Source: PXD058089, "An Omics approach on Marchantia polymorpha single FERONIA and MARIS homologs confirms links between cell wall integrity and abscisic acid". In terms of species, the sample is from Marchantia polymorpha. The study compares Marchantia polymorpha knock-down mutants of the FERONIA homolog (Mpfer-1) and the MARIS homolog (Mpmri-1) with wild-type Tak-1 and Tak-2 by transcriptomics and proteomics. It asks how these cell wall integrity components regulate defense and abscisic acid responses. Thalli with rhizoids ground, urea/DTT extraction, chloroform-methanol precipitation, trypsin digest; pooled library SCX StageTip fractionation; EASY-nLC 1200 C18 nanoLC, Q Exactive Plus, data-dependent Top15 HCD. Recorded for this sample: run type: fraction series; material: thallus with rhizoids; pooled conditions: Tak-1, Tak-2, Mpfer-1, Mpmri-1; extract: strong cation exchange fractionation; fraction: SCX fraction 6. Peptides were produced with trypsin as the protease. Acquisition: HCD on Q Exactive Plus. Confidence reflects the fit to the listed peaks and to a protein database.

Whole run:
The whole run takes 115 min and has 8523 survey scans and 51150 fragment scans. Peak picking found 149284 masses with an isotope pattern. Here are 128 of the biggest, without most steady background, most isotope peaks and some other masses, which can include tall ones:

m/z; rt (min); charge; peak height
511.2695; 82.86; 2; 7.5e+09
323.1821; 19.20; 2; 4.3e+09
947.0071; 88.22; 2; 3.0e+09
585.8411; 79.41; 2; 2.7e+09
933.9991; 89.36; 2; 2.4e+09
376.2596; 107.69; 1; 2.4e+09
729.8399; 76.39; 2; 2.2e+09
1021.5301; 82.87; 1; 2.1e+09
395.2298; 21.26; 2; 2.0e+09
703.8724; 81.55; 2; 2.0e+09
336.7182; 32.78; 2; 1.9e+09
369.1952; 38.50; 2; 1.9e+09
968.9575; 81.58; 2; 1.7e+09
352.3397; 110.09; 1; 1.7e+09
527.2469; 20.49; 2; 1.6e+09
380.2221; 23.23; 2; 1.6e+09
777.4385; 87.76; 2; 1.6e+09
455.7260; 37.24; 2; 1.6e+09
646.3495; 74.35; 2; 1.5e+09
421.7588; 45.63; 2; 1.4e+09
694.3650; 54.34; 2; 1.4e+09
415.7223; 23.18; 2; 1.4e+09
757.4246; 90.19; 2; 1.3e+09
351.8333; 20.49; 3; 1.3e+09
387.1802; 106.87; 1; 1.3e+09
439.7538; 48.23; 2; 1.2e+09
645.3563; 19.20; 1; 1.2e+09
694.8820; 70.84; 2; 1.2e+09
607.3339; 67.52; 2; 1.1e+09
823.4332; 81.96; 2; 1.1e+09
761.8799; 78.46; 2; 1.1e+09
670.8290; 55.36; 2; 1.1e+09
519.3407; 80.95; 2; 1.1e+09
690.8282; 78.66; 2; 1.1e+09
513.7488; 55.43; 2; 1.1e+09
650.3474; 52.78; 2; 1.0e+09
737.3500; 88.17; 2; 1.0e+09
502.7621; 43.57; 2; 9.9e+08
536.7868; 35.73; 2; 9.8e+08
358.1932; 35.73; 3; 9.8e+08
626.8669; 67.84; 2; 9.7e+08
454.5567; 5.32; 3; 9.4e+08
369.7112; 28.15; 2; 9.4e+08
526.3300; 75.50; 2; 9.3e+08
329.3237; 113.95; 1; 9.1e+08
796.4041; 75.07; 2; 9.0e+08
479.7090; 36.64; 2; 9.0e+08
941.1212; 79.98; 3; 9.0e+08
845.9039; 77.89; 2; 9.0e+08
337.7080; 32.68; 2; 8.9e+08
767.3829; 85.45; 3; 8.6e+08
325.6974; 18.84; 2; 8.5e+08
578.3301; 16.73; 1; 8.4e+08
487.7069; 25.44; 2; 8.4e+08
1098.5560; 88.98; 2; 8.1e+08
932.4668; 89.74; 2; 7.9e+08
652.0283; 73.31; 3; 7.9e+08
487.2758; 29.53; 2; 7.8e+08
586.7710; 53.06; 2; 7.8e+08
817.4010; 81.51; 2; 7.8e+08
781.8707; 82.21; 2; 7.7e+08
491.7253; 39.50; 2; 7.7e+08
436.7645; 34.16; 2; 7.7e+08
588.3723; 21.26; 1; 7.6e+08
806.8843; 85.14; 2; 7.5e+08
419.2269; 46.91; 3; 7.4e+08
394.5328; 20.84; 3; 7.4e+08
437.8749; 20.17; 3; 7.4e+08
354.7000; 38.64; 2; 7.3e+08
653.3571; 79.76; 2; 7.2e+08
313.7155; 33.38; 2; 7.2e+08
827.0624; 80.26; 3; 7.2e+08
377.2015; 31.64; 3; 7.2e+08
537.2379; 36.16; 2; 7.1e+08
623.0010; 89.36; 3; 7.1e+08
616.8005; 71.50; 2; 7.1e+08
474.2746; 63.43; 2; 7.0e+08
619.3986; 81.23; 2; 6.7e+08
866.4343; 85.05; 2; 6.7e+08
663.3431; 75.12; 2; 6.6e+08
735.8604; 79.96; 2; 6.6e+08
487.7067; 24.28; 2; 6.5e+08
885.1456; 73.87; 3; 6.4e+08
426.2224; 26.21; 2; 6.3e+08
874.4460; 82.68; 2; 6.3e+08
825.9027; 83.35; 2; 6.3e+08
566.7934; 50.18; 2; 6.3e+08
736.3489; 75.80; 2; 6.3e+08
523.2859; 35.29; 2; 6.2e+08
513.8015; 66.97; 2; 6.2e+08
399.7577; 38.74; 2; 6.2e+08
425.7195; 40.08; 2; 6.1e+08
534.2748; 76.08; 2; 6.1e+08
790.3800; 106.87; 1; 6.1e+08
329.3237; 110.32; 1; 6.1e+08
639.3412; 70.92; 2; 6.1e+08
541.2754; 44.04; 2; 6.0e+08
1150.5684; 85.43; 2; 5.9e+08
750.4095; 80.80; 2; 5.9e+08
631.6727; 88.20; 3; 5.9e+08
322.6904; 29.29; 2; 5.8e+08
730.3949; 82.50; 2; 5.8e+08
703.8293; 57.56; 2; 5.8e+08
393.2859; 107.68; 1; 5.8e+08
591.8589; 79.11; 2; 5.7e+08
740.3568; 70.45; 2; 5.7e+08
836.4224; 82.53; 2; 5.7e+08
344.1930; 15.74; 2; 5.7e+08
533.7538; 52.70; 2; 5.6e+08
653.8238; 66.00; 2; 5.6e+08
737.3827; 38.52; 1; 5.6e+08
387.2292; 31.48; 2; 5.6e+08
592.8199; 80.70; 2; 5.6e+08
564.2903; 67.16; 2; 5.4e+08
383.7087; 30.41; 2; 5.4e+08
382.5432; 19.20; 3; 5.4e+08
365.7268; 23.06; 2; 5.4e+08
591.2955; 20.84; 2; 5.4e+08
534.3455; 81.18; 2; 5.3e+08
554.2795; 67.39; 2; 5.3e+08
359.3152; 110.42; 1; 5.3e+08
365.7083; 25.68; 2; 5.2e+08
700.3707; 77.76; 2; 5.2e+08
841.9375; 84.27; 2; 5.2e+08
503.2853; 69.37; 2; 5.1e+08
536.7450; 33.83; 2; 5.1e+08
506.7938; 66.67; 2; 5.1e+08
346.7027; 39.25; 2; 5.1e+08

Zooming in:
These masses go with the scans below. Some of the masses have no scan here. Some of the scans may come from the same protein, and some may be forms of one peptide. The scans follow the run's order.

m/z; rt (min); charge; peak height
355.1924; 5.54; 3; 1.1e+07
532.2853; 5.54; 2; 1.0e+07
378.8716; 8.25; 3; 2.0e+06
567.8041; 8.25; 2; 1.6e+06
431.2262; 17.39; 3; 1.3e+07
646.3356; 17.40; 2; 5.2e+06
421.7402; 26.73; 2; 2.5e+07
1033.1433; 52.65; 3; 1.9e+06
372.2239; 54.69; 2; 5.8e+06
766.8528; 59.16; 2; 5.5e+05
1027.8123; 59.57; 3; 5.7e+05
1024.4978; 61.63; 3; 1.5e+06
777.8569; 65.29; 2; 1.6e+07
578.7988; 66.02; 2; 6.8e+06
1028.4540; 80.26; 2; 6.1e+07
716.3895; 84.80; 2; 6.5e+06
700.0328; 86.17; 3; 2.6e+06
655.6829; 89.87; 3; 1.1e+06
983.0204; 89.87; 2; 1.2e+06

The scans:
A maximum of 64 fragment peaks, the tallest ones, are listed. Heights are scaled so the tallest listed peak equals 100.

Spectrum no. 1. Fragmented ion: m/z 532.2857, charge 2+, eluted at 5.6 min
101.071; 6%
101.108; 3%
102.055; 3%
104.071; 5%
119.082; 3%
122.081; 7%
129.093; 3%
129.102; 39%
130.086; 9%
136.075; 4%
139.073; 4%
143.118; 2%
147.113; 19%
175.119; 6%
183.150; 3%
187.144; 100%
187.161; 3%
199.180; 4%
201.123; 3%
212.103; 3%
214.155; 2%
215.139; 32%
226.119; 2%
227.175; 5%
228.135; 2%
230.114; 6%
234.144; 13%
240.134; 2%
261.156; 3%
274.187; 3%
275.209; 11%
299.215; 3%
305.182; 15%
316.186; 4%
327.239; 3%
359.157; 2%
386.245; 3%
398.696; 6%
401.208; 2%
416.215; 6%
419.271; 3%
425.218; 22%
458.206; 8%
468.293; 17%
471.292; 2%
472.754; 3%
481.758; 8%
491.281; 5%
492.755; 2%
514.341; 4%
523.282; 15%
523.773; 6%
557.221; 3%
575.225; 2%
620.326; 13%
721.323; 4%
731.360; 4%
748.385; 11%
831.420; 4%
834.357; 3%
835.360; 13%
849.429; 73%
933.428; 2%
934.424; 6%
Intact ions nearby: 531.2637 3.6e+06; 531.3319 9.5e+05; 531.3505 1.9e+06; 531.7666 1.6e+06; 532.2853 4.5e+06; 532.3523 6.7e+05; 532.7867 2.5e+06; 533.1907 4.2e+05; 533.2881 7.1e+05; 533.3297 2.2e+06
Ions assigned: 147.113 y1; 275.209 y2; 491.281 y4; 620.326 y5; 748.385 y6; 849.429 y7; 425.218 y7^2; 481.758 y8^2; 215.139 b2; 316.186 b3; 129.102 y1-H2O; 130.086 y1-NH3; 731.360 y6-NH3; 831.420 y7-H2O; 416.215 y7-H2O^2; 472.754 y8-H2O^2; 187.144 a2; 523.282 prec-H2O^2; 523.773 prec-NH3^2; 212.103 TQ-H2O internal; 230.114 TQ internal; 359.157 TQE internal; 101.071 imm Q; 101.108 imm K; 102.055 imm E
Best match: TLTQESEKK
Conf.: almost certain, 99%
Protein: proline--tRNA ligase (AXG93_2145s1010, A0A176W001)

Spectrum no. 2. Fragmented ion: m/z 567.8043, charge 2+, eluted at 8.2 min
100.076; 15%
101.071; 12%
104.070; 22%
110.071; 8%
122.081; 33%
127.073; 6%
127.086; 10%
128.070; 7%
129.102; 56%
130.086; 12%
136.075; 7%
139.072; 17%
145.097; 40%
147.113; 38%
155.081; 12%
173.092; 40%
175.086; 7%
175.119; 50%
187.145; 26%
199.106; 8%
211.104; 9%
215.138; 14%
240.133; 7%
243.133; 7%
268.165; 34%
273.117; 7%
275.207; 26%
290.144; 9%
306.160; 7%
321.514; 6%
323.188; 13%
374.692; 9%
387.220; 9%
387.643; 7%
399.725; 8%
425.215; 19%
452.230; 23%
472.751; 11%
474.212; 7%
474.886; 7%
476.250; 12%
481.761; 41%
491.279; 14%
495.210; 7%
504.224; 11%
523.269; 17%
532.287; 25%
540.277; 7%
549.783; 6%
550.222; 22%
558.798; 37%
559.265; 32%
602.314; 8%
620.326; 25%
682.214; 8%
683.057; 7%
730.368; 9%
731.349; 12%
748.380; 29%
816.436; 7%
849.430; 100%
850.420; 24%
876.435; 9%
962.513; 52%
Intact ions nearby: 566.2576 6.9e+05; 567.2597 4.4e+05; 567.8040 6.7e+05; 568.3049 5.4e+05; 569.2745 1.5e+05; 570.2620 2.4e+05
Compared with scan 1, the neutral mass is about 71.04 Da heavier. Shared peaks include that scan's y1, y2, y4, y5, y6, y7, y7^2 and y8^2. Moved by the same mass: that scan's b3 to 387.220 (b4 here).
Ions assigned: 147.113 y1; 275.207 y2; 491.279 y4; 620.326 y5; 748.380 y6; 374.692 y6^2; 849.430 y7; 425.215 y7^2; 962.513 y8; 481.761 y8^2; 532.287 y9^2; 173.092 b2; 387.220 b4; 731.349 b7; 129.102 y1-H2O; 130.086 y1-NH3; 602.314 y5-H2O; 730.368 y6-H2O; 472.751 y8-H2O^2; 155.081 b2-H2O; 268.165 b3-H2O; 145.097 a2; 558.798 prec-H2O^2; 187.145 TL-CO internal; 215.138 TL internal; 101.071 imm Q
Best match: ATLTQESEKK
Conf.: almost certain, 99%
Protein: proline--tRNA ligase (AXG93_2145s1010, A0A176W001)

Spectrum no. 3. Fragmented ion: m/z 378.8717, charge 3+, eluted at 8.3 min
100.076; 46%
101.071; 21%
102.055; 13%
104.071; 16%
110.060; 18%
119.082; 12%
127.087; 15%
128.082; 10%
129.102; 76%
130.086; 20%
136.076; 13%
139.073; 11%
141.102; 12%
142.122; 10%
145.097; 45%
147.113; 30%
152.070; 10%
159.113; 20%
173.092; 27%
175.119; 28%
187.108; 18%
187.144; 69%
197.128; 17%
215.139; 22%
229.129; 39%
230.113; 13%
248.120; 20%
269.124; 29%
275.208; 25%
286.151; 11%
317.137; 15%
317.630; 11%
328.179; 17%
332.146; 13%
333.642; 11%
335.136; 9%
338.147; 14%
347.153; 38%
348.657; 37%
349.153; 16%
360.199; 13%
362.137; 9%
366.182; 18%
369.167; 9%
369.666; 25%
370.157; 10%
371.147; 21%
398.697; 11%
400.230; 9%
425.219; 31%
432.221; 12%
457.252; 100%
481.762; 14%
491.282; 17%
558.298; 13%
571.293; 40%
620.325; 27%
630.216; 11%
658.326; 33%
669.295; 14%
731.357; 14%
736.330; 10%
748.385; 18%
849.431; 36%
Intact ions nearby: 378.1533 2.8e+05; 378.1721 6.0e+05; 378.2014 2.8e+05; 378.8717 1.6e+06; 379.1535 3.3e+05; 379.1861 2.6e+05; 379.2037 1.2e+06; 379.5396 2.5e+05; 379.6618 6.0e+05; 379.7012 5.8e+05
The same neutral mass as scan 2, in a different charge state and at about the same time. Shared peaks include that scan's y1, y2, y4, y5, y6, y7, y7^2 and y8^2.
Ions assigned: 147.113 y1; 275.208 y2; 491.282 y4; 620.325 y5; 748.385 y6; 849.431 y7; 425.219 y7^2; 481.762 y8^2; 173.092 b2; 731.357 b7; 129.102 y1-H2O; 130.086 y1-NH3; 366.182 y6-NH3^2; 145.097 a2; 101.071 imm Q; 102.055 imm E
Best match: ATLTQESEKK
Conf.: almost certain, 99%
Protein: proline--tRNA ligase (AXG93_2145s1010, A0A176W001)

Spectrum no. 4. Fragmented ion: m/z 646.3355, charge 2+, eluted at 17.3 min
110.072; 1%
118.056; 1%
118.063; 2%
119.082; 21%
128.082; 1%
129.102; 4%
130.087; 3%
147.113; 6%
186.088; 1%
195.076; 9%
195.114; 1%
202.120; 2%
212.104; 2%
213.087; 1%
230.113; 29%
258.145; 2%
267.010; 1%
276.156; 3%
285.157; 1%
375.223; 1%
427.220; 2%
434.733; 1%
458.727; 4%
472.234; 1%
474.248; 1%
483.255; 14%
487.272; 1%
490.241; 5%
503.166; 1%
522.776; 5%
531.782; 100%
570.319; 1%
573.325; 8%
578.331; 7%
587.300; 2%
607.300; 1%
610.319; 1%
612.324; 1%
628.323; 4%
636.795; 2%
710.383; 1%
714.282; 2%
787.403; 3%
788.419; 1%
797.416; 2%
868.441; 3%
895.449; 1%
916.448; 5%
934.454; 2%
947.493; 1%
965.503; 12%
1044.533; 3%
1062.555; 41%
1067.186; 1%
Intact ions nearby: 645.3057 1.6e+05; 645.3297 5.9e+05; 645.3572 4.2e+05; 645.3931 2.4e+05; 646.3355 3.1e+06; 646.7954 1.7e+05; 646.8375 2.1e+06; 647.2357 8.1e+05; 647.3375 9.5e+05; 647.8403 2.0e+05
Ions assigned: 147.113 y1; 276.156 y2; 375.223 y3; 573.325 y5; 710.383 y6; 797.416 y7; 434.733 y8^2; 965.503 y9; 483.255 y9^2; 1062.555 y10; 531.782 y10^2; 230.113 b2; 129.102 y1-H2O; 130.087 y1-NH3; 258.145 y2-H2O; 947.493 y9-H2O; 474.248 y9-H2O^2; 522.776 y10-H2O^2; 587.300 y11-NH3^2; 212.104 b2-H2O; 213.087 b2-NH3; 202.120 a2; 195.114 PP internal; 427.220 PTVE internal; 490.241 PPASH internal; 110.072 imm H
Best match: TQPPASHPTVEK
Conf.: almost certain, 99%
Protein: Uncharacterized protein (AXG93_131s1080, A0A176W003)

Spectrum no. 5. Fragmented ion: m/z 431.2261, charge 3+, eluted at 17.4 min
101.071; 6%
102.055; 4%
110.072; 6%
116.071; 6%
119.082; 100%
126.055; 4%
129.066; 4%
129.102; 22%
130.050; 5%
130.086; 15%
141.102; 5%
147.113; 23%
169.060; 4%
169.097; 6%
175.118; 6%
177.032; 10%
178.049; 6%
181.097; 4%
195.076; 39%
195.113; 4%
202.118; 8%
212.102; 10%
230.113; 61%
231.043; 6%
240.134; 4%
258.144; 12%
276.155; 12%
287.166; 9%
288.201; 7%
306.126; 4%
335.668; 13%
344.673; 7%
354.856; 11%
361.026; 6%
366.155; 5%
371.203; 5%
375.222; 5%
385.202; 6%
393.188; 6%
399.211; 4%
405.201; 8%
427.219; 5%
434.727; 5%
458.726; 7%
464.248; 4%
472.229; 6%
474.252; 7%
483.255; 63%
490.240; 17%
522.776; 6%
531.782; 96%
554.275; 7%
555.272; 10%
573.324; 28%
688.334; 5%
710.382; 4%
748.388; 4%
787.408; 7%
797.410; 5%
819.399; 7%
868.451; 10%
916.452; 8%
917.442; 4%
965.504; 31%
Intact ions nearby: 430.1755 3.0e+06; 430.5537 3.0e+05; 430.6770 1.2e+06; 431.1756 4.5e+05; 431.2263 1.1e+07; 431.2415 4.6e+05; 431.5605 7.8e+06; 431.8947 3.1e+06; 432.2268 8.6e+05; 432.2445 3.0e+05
The same neutral mass as scan 4, at another charge and at about the same time. Recurring here: scan 4's y3, y5, y6, y7, y8^2, y9, y9^2 and y10^2.
Ions assigned: 147.113 y1; 276.155 y2; 375.222 y3; 573.324 y5; 287.166 y5^2; 710.382 y6; 797.410 y7; 399.211 y7^2; 868.451 y8; 434.727 y8^2; 965.504 y9; 483.255 y9^2; 531.782 y10^2; 354.856 y10^3; 230.113 b2; 917.442 b9; 129.102 y1-H2O; 130.086 y1-NH3; 258.144 y2-H2O; 474.252 y9-H2O^2; 522.776 y10-H2O^2; 212.102 b2-H2O; 202.118 a2; 141.102 PA-CO internal; 169.097 PA internal; 195.113 PP internal; 393.188 PASH internal; 427.219 PTVE internal; 490.240 PPASH internal; 101.071 imm Q; 102.055 imm E; 110.072 imm H
Best match: TQPPASHPTVEK
Conf.: almost certain, 99%
Protein: Uncharacterized protein (AXG93_131s1080, A0A176W003)

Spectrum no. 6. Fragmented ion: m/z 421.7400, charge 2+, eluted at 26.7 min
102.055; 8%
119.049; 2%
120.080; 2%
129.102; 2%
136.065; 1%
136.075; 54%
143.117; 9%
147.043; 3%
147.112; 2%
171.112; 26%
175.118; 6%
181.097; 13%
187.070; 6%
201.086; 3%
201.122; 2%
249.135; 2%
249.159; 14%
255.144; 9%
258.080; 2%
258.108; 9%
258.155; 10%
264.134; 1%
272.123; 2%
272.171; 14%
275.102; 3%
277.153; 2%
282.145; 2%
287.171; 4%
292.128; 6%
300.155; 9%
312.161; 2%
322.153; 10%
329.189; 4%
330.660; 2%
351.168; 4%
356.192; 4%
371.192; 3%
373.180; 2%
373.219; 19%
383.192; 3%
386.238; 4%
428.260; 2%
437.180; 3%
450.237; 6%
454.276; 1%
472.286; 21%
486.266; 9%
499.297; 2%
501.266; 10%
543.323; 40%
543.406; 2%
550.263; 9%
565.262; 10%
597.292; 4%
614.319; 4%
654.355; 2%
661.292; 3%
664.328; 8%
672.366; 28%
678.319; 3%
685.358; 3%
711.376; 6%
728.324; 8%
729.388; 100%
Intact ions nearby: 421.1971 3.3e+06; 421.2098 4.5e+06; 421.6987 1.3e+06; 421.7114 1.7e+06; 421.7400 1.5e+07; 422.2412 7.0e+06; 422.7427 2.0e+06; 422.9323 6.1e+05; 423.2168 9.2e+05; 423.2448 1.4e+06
Ions assigned: 175.118 y1; 272.171 y2; 373.219 y3; 472.286 y4; 543.323 y5; 672.366 y6; 729.388 y7; 171.112 b2; 300.155 b3; 371.192 b4; 255.144 y2-NH3; 356.192 y3-NH3; 454.276 y4-H2O; 654.355 y6-H2O; 711.376 y7-H2O; 282.145 b3-H2O; 143.117 a2; 187.070 GE internal; 201.086 EA internal; 201.122 VT internal; 258.108 GEA internal; 102.055 imm E
Best match: IGEAVTPR
Conf.: almost certain, 99%
Protein: proline--tRNA ligase (AXG93_2145s1010, A0A176W001)
Likely also present: IYDVGM[Oxidation]K (2+), giving 147.112 y1; 277.153 b2; 351.168 y3; 450.237 y4; 565.262 y5; 728.324 y6

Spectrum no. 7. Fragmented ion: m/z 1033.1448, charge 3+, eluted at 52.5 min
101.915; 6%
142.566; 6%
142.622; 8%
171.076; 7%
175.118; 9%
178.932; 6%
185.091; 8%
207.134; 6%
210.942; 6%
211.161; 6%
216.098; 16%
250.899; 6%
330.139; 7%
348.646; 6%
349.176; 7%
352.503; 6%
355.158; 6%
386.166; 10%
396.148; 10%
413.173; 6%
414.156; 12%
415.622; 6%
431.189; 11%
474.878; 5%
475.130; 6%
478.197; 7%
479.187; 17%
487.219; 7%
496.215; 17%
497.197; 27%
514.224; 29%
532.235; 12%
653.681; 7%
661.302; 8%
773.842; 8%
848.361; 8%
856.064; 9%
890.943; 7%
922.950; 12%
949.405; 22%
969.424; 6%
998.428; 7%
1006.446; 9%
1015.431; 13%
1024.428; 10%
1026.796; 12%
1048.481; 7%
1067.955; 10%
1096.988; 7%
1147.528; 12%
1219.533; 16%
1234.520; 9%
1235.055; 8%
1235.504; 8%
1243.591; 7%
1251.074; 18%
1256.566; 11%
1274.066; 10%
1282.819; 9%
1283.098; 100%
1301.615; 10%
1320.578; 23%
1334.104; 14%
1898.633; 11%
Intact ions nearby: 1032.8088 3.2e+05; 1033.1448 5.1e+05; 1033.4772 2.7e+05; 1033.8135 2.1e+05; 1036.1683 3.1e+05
Ions assigned: 175.118 y1; 848.361 y7; 949.405 y8; 1048.481 y9; 1219.533 y11; 1320.578 y12; 922.950 y18^2; 1147.528 y23^2; 1283.098 y26^2; 216.098 b2; 330.139 b3; 431.189 b4; 532.235 b5; 890.943 y18-CH4SO^2; 1274.066 y26-H2O^2; 413.173 b4-H2O; 414.156 b4-NH3; 514.224 b5-H2O; 1234.520 b13-H2O; 1235.504 b13-NH3; 1026.796 prec-H2O^3; 185.091 PS internal
Best match: QSNTTPSSTSSSSPASGLVTGNVTSTSM[Oxidation]NHR with an M+1 precursor
Conf.: highly likely, 85%
Lower-ranked matches: none of these (less likely, 15%)
Protein: Uncharacterized protein (AXG93_815s1280, A0A176W2N5)

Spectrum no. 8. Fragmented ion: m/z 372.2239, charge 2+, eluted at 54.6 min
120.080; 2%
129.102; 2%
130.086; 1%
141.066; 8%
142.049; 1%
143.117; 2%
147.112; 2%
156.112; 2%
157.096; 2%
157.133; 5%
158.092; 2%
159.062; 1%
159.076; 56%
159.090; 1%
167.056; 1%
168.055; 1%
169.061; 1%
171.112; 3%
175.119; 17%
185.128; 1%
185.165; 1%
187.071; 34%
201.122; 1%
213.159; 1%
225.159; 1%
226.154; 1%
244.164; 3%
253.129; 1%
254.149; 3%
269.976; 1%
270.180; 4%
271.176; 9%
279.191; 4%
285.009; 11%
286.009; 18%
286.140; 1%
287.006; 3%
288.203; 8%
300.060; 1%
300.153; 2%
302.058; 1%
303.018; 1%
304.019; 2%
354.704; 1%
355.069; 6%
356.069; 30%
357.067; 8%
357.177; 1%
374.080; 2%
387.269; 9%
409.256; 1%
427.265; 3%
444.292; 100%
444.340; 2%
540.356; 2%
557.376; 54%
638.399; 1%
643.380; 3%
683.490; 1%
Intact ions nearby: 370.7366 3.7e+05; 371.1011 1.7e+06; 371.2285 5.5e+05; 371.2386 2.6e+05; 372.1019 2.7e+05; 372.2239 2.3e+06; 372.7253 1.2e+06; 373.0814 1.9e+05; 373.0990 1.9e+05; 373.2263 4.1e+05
Ions assigned: 175.119 y1; 288.203 y2; 387.269 y3; 444.292 y4; 557.376 y5; 279.191 y5^2; 187.071 b2; 300.153 b3; 357.177 b4; 158.092 y1-NH3; 271.176 y2-NH3; 427.265 y4-NH3; 169.061 b2-H2O; 159.076 a2; 129.102 GV-CO internal; 143.117 LG-CO internal; 157.096 GV internal; 157.133 AL-CO internal; 171.112 LG internal; 185.128 AL internal; 185.165 VL-CO internal; 213.159 VL internal; 270.180 LGV internal
Best match: DALGVLR
Conf.: almost certain, 99%
Protein: Histone-binding protein RBBP4-like N-terminal domain-containing protein (AXG93_3857s1280, A0A176W3B6)

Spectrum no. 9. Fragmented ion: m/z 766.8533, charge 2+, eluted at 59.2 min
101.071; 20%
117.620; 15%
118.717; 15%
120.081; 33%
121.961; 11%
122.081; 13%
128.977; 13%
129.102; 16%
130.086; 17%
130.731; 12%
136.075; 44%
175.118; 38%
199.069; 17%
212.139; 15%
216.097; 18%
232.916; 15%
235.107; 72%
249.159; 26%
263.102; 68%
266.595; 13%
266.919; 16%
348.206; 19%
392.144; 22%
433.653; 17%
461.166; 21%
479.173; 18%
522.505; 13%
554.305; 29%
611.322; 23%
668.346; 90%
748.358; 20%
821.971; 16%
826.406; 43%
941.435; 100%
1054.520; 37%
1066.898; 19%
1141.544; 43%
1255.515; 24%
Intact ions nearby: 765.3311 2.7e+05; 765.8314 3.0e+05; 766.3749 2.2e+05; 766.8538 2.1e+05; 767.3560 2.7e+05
Ions assigned: 175.118 y1; 554.305 y5; 611.322 y6; 668.346 y7; 826.406 y9; 941.435 y10; 1054.520 y11; 1141.544 y12; 263.102 b2; 392.144 b3; 479.173 b4; 461.166 b4-H2O; 235.107 a2; 216.097 SAG internal; 101.071 imm Q; 120.081 imm F
Best match: DFESLDSAGGPGPQR
Conf.: almost certain, 99%
Protein: RNA-binding protein 8A (AXG93_3017s1480, A0A176WGX7)

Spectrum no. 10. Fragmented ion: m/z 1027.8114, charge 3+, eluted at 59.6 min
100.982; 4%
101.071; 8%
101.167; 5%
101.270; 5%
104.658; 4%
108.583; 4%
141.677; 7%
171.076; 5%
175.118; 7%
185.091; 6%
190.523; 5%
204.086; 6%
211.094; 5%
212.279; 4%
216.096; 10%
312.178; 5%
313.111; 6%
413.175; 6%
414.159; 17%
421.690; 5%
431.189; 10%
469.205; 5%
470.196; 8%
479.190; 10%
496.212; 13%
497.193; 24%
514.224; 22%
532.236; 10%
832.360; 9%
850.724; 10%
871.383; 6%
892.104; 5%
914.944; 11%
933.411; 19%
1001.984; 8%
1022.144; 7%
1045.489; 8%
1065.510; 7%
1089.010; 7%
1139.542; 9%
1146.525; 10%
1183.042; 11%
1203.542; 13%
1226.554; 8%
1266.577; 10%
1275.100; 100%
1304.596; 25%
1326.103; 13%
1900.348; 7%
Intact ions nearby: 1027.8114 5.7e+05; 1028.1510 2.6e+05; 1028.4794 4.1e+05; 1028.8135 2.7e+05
Ions assigned: 175.118 y1; 312.178 y2; 832.360 y7; 933.411 y8; 1146.525 y10; 1203.542 y11; 1304.596 y12; 914.944 y18^2; 1001.984 y20^2; 1045.489 y21^2; 1089.010 y22^2; 1139.542 y23^2; 1183.042 y24^2; 1226.554 y25^2; 1275.100 y26^2; 216.096 b2; 431.189 b4; 532.236 b5; 1266.577 y26-NH3^2; 313.111 b3-NH3; 413.175 b4-H2O; 414.159 b4-NH3; 514.224 b5-H2O; 101.071 a1; 185.091 PS internal
Best match: QSNTTPSSTSSSSPASGLVTGNVTSTSMNHR with an M+1 precursor
Conf.: almost certain, 99%
Protein: Uncharacterized protein (AXG93_815s1280, A0A176W2N5)

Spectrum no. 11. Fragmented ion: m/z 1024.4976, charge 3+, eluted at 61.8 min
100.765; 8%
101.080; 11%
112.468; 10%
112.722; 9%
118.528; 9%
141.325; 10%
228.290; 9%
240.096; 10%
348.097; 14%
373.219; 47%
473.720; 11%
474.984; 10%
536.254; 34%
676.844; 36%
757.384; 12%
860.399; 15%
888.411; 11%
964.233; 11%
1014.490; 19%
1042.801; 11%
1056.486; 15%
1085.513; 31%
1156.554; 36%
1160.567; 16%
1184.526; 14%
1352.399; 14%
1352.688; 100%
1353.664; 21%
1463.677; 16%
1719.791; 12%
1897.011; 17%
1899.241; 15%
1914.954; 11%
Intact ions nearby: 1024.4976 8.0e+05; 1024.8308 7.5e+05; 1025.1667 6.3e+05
Ions assigned: 373.219 y3; 757.384 y6; 1014.490 y8; 1085.513 y9; 1156.554 y10; 1352.688 y12; 676.844 y12^2; 536.254 b5; 1160.567 b11; 1463.677 b14; 1719.791 b16; 860.399 b16^2
Best match: GHQNVPILDGESSEQQPVAAEQQQQPTR
Conf.: highly likely, 90%
Protein: Histone-binding protein RBBP4-like N-terminal domain-containing protein (AXG93_3857s1280, A0A176W3B6)

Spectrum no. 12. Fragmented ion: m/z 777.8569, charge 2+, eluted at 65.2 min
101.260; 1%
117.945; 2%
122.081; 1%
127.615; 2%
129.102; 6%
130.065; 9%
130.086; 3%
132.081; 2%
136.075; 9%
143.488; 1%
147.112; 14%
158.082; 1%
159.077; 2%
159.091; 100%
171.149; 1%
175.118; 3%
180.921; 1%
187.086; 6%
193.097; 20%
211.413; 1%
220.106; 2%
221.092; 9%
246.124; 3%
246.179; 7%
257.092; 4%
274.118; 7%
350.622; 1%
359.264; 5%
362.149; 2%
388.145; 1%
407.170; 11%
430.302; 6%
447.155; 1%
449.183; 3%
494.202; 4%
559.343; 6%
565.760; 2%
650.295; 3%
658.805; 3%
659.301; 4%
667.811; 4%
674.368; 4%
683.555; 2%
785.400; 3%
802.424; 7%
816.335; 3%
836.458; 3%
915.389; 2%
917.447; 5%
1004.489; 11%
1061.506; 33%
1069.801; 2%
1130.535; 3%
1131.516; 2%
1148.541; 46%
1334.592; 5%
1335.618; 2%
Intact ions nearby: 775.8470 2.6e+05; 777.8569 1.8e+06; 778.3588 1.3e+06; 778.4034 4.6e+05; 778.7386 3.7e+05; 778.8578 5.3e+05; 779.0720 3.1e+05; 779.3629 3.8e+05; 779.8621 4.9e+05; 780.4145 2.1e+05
Ions assigned: 147.112 y1; 246.179 y2; 359.264 y3; 430.302 y4; 559.343 y5; 674.368 y6; 802.424 y7; 917.447 y8; 1004.489 y9; 1061.506 y10; 1148.541 y11; 667.811 y12^2; 221.092 b2; 407.170 b3; 494.202 b4; 129.102 y1-H2O; 130.086 y1-NH3; 785.400 y7-NH3; 1130.535 y11-H2O; 1131.516 y11-NH3; 565.760 y11-H2O^2; 658.805 y12-H2O^2; 659.301 y12-NH3^2; 193.097 a2; 246.124 WS-CO internal; 274.118 WS internal; 388.145 GSDQ internal; 136.075 imm Y; 159.091 imm W
Best match: GYWSGSDQDEALVK
Conf.: almost certain, 99%
Protein: proline--tRNA ligase (AXG93_2145s1010, A0A176W001)

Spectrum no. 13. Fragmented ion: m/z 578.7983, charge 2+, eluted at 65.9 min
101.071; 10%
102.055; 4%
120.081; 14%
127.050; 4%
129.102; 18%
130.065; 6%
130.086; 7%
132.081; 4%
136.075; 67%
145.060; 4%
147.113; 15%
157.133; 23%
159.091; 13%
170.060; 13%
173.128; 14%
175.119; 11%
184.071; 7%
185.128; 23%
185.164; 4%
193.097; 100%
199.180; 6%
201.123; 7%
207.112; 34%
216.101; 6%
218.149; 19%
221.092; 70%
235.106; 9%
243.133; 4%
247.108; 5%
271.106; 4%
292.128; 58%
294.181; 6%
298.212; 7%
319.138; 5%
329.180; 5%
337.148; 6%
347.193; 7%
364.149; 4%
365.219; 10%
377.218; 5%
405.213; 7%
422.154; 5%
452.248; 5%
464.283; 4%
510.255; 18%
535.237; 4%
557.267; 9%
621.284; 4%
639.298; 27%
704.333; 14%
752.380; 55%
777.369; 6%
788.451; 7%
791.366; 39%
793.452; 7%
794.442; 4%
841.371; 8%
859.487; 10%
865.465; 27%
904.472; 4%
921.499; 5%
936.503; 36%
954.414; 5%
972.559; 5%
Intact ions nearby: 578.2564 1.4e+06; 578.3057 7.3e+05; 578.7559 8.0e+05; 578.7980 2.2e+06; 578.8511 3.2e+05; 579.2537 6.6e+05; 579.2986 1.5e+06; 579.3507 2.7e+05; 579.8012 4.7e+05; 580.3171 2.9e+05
Ions assigned: 147.113 y1; 218.149 y2; 347.193 y3; 510.255 y4; 639.298 y5; 752.380 y6; 865.465 y7; 936.503 y8; 221.092 b2; 292.128 b3; 405.213 b4; 129.102 y1-H2O; 130.086 y1-NH3; 201.123 y2-NH3; 329.180 y3-H2O; 621.284 y5-H2O; 193.097 a2; 377.218 a4; 157.133 AL-CO internal; 185.128 AL internal; 207.112 YA-CO internal; 235.106 YA internal; 243.133 IE internal; 298.212 ALI internal; 364.149 YEA internal; 422.154 EYE internal; 535.237 IEYE internal; 102.055 imm E; 136.075 imm Y
Best match: GYALIEYEAK
Conf.: almost certain, 99%
Protein: RNA-binding protein 8A (AXG93_3017s1480, A0A176WGX7)

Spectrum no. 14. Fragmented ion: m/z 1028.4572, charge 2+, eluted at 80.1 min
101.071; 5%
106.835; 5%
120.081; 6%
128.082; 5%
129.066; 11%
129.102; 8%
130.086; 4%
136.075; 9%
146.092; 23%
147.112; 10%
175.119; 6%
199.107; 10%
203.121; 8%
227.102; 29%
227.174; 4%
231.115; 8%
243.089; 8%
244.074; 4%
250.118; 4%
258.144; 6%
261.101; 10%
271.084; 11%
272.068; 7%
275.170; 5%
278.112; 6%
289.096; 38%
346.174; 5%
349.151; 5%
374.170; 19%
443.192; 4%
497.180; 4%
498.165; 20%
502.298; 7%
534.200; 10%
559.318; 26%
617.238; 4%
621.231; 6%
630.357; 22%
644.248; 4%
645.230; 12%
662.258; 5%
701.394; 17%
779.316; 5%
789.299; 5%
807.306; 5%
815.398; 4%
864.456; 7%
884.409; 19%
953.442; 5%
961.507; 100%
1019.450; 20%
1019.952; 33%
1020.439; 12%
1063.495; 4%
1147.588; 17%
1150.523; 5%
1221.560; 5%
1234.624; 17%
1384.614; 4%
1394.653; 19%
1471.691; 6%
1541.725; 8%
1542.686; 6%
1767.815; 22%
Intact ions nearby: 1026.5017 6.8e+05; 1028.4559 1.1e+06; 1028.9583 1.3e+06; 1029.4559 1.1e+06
Ions assigned: 147.112 y1; 275.170 y2; 502.298 y5; 559.318 y6; 630.357 y7; 701.394 y8; 864.456 y9; 961.507 y10; 1147.588 y11; 1234.624 y12; 1394.653 y13; 1541.725 y14; 1767.815 y16; 884.409 y16^2; 289.096 b2; 662.258 b5; 129.102 y1-H2O; 130.086 y1-NH3; 258.144 y2-NH3; 271.084 b2-H2O; 272.068 b2-NH3; 497.180 b4-H2O; 498.165 b4-NH3; 644.248 b5-H2O; 645.230 b5-NH3; 101.071 a1; 261.101 a2; 1019.450 prec-H2O^2; 129.066 AG internal; 199.107 PE-CO internal; 227.102 PE internal; 374.170 PEF internal; 534.200 C[Carbamidomethyl]PEF internal; 621.231 PEFC[Carbamidomethyl]S internal; 807.306 PEFC[Carbamidomethyl]SW internal; 120.081 imm F; 136.075 imm Y; 1019.952 prec-H2O^2 13C
Best match: QC[Carbamidomethyl]PEFC[Carbamidomethyl]SWPYAAGGGLQK
Conf.: almost certain, 99%
Protein: Uncharacterized protein (AXG93_131s1080, A0A176W003)

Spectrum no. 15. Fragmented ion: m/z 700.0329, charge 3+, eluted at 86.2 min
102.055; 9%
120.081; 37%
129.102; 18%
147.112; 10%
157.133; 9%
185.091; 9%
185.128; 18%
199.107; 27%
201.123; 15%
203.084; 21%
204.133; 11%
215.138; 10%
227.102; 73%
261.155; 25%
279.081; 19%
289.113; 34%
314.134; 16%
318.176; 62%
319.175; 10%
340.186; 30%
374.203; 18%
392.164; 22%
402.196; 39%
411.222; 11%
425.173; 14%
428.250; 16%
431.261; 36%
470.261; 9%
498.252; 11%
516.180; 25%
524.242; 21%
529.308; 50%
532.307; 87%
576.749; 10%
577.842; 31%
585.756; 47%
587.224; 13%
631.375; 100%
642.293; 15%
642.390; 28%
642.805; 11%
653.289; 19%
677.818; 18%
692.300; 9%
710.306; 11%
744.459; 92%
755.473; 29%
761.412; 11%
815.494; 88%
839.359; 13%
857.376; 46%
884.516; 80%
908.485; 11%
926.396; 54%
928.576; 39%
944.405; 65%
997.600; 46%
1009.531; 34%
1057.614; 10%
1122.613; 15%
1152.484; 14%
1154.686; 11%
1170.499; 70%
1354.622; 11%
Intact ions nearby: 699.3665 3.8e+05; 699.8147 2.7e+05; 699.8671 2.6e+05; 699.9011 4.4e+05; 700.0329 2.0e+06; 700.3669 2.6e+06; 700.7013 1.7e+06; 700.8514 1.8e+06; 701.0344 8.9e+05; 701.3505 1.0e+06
Ions assigned: 147.112 y1; 204.133 y2; 261.155 y3; 318.176 y4; 431.261 y5; 532.307 y6; 631.375 y7; 744.459 y8; 815.494 y9; 928.576 y10; 1057.614 y11; 529.308 y11^2; 1154.686 y12; 577.842 y12^2; 425.173 b4; 524.242 b5; 653.289 b6; 710.306 b7; 857.376 b8; 944.405 b9; 1170.499 b11; 585.756 b11^2; 642.293 b12^2; 1354.622 b13; 677.818 b13^2; 129.102 y1-H2O; 692.300 b7-H2O; 839.359 b8-H2O; 926.396 b9-H2O; 1152.484 b11-H2O; 576.749 b11-H2O^2; 102.055 a1; 157.133 LA-CO internal; 185.091 SP internal; 185.128 LA internal; 199.107 PE-CO internal; 201.123 VT internal; 215.138 TI internal; 227.102 PE internal; 314.134 SPE internal; 340.186 PEL internal; 411.222 PELA internal; 120.081 imm F
Best match: EASHVEGFSPELALVTIGGGK
Conf.: almost certain, 99%
Protein: proline--tRNA ligase (AXG93_2145s1010, A0A176W001)
Likely also present: M[Oxidation]MLTFSVFPSPK (2+), giving 279.081 b2; 392.164 b3; 428.250 y4; 761.412 y7; 908.485 y8; 1009.531 y9; 1122.613 y10

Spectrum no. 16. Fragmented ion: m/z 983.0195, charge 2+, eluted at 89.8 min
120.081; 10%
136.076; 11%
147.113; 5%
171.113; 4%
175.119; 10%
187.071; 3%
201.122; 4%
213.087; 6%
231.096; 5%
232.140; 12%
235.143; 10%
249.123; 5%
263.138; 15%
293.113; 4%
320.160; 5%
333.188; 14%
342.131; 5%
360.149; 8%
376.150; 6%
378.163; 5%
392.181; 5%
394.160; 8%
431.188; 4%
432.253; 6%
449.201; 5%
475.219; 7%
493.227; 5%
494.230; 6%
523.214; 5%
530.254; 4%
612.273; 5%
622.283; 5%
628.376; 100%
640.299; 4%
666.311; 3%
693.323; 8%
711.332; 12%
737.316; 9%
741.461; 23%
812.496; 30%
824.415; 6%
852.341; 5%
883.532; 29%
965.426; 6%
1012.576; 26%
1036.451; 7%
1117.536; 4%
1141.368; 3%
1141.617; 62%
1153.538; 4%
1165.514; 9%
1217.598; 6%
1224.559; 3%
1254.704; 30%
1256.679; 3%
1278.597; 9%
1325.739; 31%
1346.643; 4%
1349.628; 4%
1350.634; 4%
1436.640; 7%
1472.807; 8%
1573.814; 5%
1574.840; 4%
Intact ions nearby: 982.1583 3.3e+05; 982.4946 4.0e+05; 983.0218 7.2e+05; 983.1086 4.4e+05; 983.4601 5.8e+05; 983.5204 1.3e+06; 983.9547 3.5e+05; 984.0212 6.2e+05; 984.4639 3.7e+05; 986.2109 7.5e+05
Ions assigned: 175.119 y1; 232.140 y2; 333.188 y3; 432.253 y4; 628.376 y6; 741.461 y7; 812.496 y8; 883.532 y9; 1012.576 y10; 1141.617 y11; 1254.704 y12; 1325.739 y13; 1472.807 y14; 263.138 b2; 392.181 b3; 493.227 b4; 640.299 b5; 711.332 b6; 824.415 b7; 1153.538 b10; 475.219 b4-H2O; 622.283 b5-H2O; 693.323 b6-H2O; 235.143 a2; 201.122 VT internal; 213.087 ET-H2O internal; 231.096 ET internal; 249.123 TF internal; 293.113 YE internal; 320.160 TFA internal; 376.150 YET-H2O internal; 378.163 ETF internal; 394.160 YET internal; 449.201 ETFA internal; 120.081 imm F; 136.076 imm Y
Best match: VYETFAIEEAAIPVVTGR
Conf.: almost certain, 99%
Protein: proline--tRNA ligase (AXG93_2145s1010, A0A176W001)

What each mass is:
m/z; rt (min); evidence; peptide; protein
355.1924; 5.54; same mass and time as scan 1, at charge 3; TLTQESEKK; proline--tRNA ligase (A0A176W001)
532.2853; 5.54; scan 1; TLTQESEKK; proline--tRNA ligase (A0A176W001)
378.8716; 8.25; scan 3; ATLTQESEKK; proline--tRNA ligase (A0A176W001)
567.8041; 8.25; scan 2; ATLTQESEKK; proline--tRNA ligase (A0A176W001)
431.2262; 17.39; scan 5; TQPPASHPTVEK; Uncharacterized protein (A0A176W003)
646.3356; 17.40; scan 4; TQPPASHPTVEK; Uncharacterized protein (A0A176W003)
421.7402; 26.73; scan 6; IGEAVTPR; proline--tRNA ligase (A0A176W001)
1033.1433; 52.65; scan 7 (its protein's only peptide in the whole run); QSNTTPSSTSSSSPASGLVTGNVTSTSM[Oxidation]NHR with an M+1 precursor; Uncharacterized protein (A0A176W2N5) (rests on one peptide)
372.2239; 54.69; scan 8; DALGVLR; Histone-binding protein RBBP4-like N-terminal domain-containing protein (A0A176W3B6)
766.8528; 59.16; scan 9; DFESLDSAGGPGPQR; RNA-binding protein 8A (A0A176WGX7)
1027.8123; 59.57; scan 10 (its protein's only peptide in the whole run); QSNTTPSSTSSSSPASGLVTGNVTSTSMNHR with an M+1 precursor; Uncharacterized protein (A0A176W2N5) (rests on one peptide)
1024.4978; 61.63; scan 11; GHQNVPILDGESSEQQPVAAEQQQQPTR; Histone-binding protein RBBP4-like N-terminal domain-containing protein (A0A176W3B6)
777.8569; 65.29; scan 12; GYWSGSDQDEALVK; proline--tRNA ligase (A0A176W001)
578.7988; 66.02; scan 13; GYALIEYEAK; RNA-binding protein 8A (A0A176WGX7)
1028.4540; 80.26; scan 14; QC[Carbamidomethyl]PEFC[Carbamidomethyl]SWPYAAGGGLQK; Uncharacterized protein (A0A176W003)
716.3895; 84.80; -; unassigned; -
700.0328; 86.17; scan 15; EASHVEGFSPELALVTIGGGK; proline--tRNA ligase (A0A176W001)
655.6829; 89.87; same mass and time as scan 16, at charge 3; VYETFAIEEAAIPVVTGR; proline--tRNA ligase (A0A176W001)
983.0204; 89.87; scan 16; VYETFAIEEAAIPVVTGR; proline--tRNA ligase (A0A176W001)

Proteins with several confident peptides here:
- Scans 1, 2, 3, 6, 12, 15 and 16: 6 peptides of proline--tRNA ligase (AXG93_2145s1010, A0A176W001). These scans cover residues 62-71, 91-98, 168-188, 269-286 and 519-532 of its 570 residues.
- Scans 4, 5 and 14: 2 peptides of Uncharacterized protein (AXG93_131s1080, A0A176W003). These scans cover residues 113-124 and 230-247 of its 501 residues.
- Scans 8 and 11: 2 peptides of Histone-binding protein RBBP4-like N-terminal domain-containing protein (AXG93_3857s1280, A0A176W3B6). These scans cover residues 16-43 and 154-160 of its 555 residues.
- Scans 9 and 13: 2 peptides of RNA-binding protein 8A (AXG93_3017s1480, A0A176WGX7). These scans cover residues 81-95 and 142-151 of its 207 residues.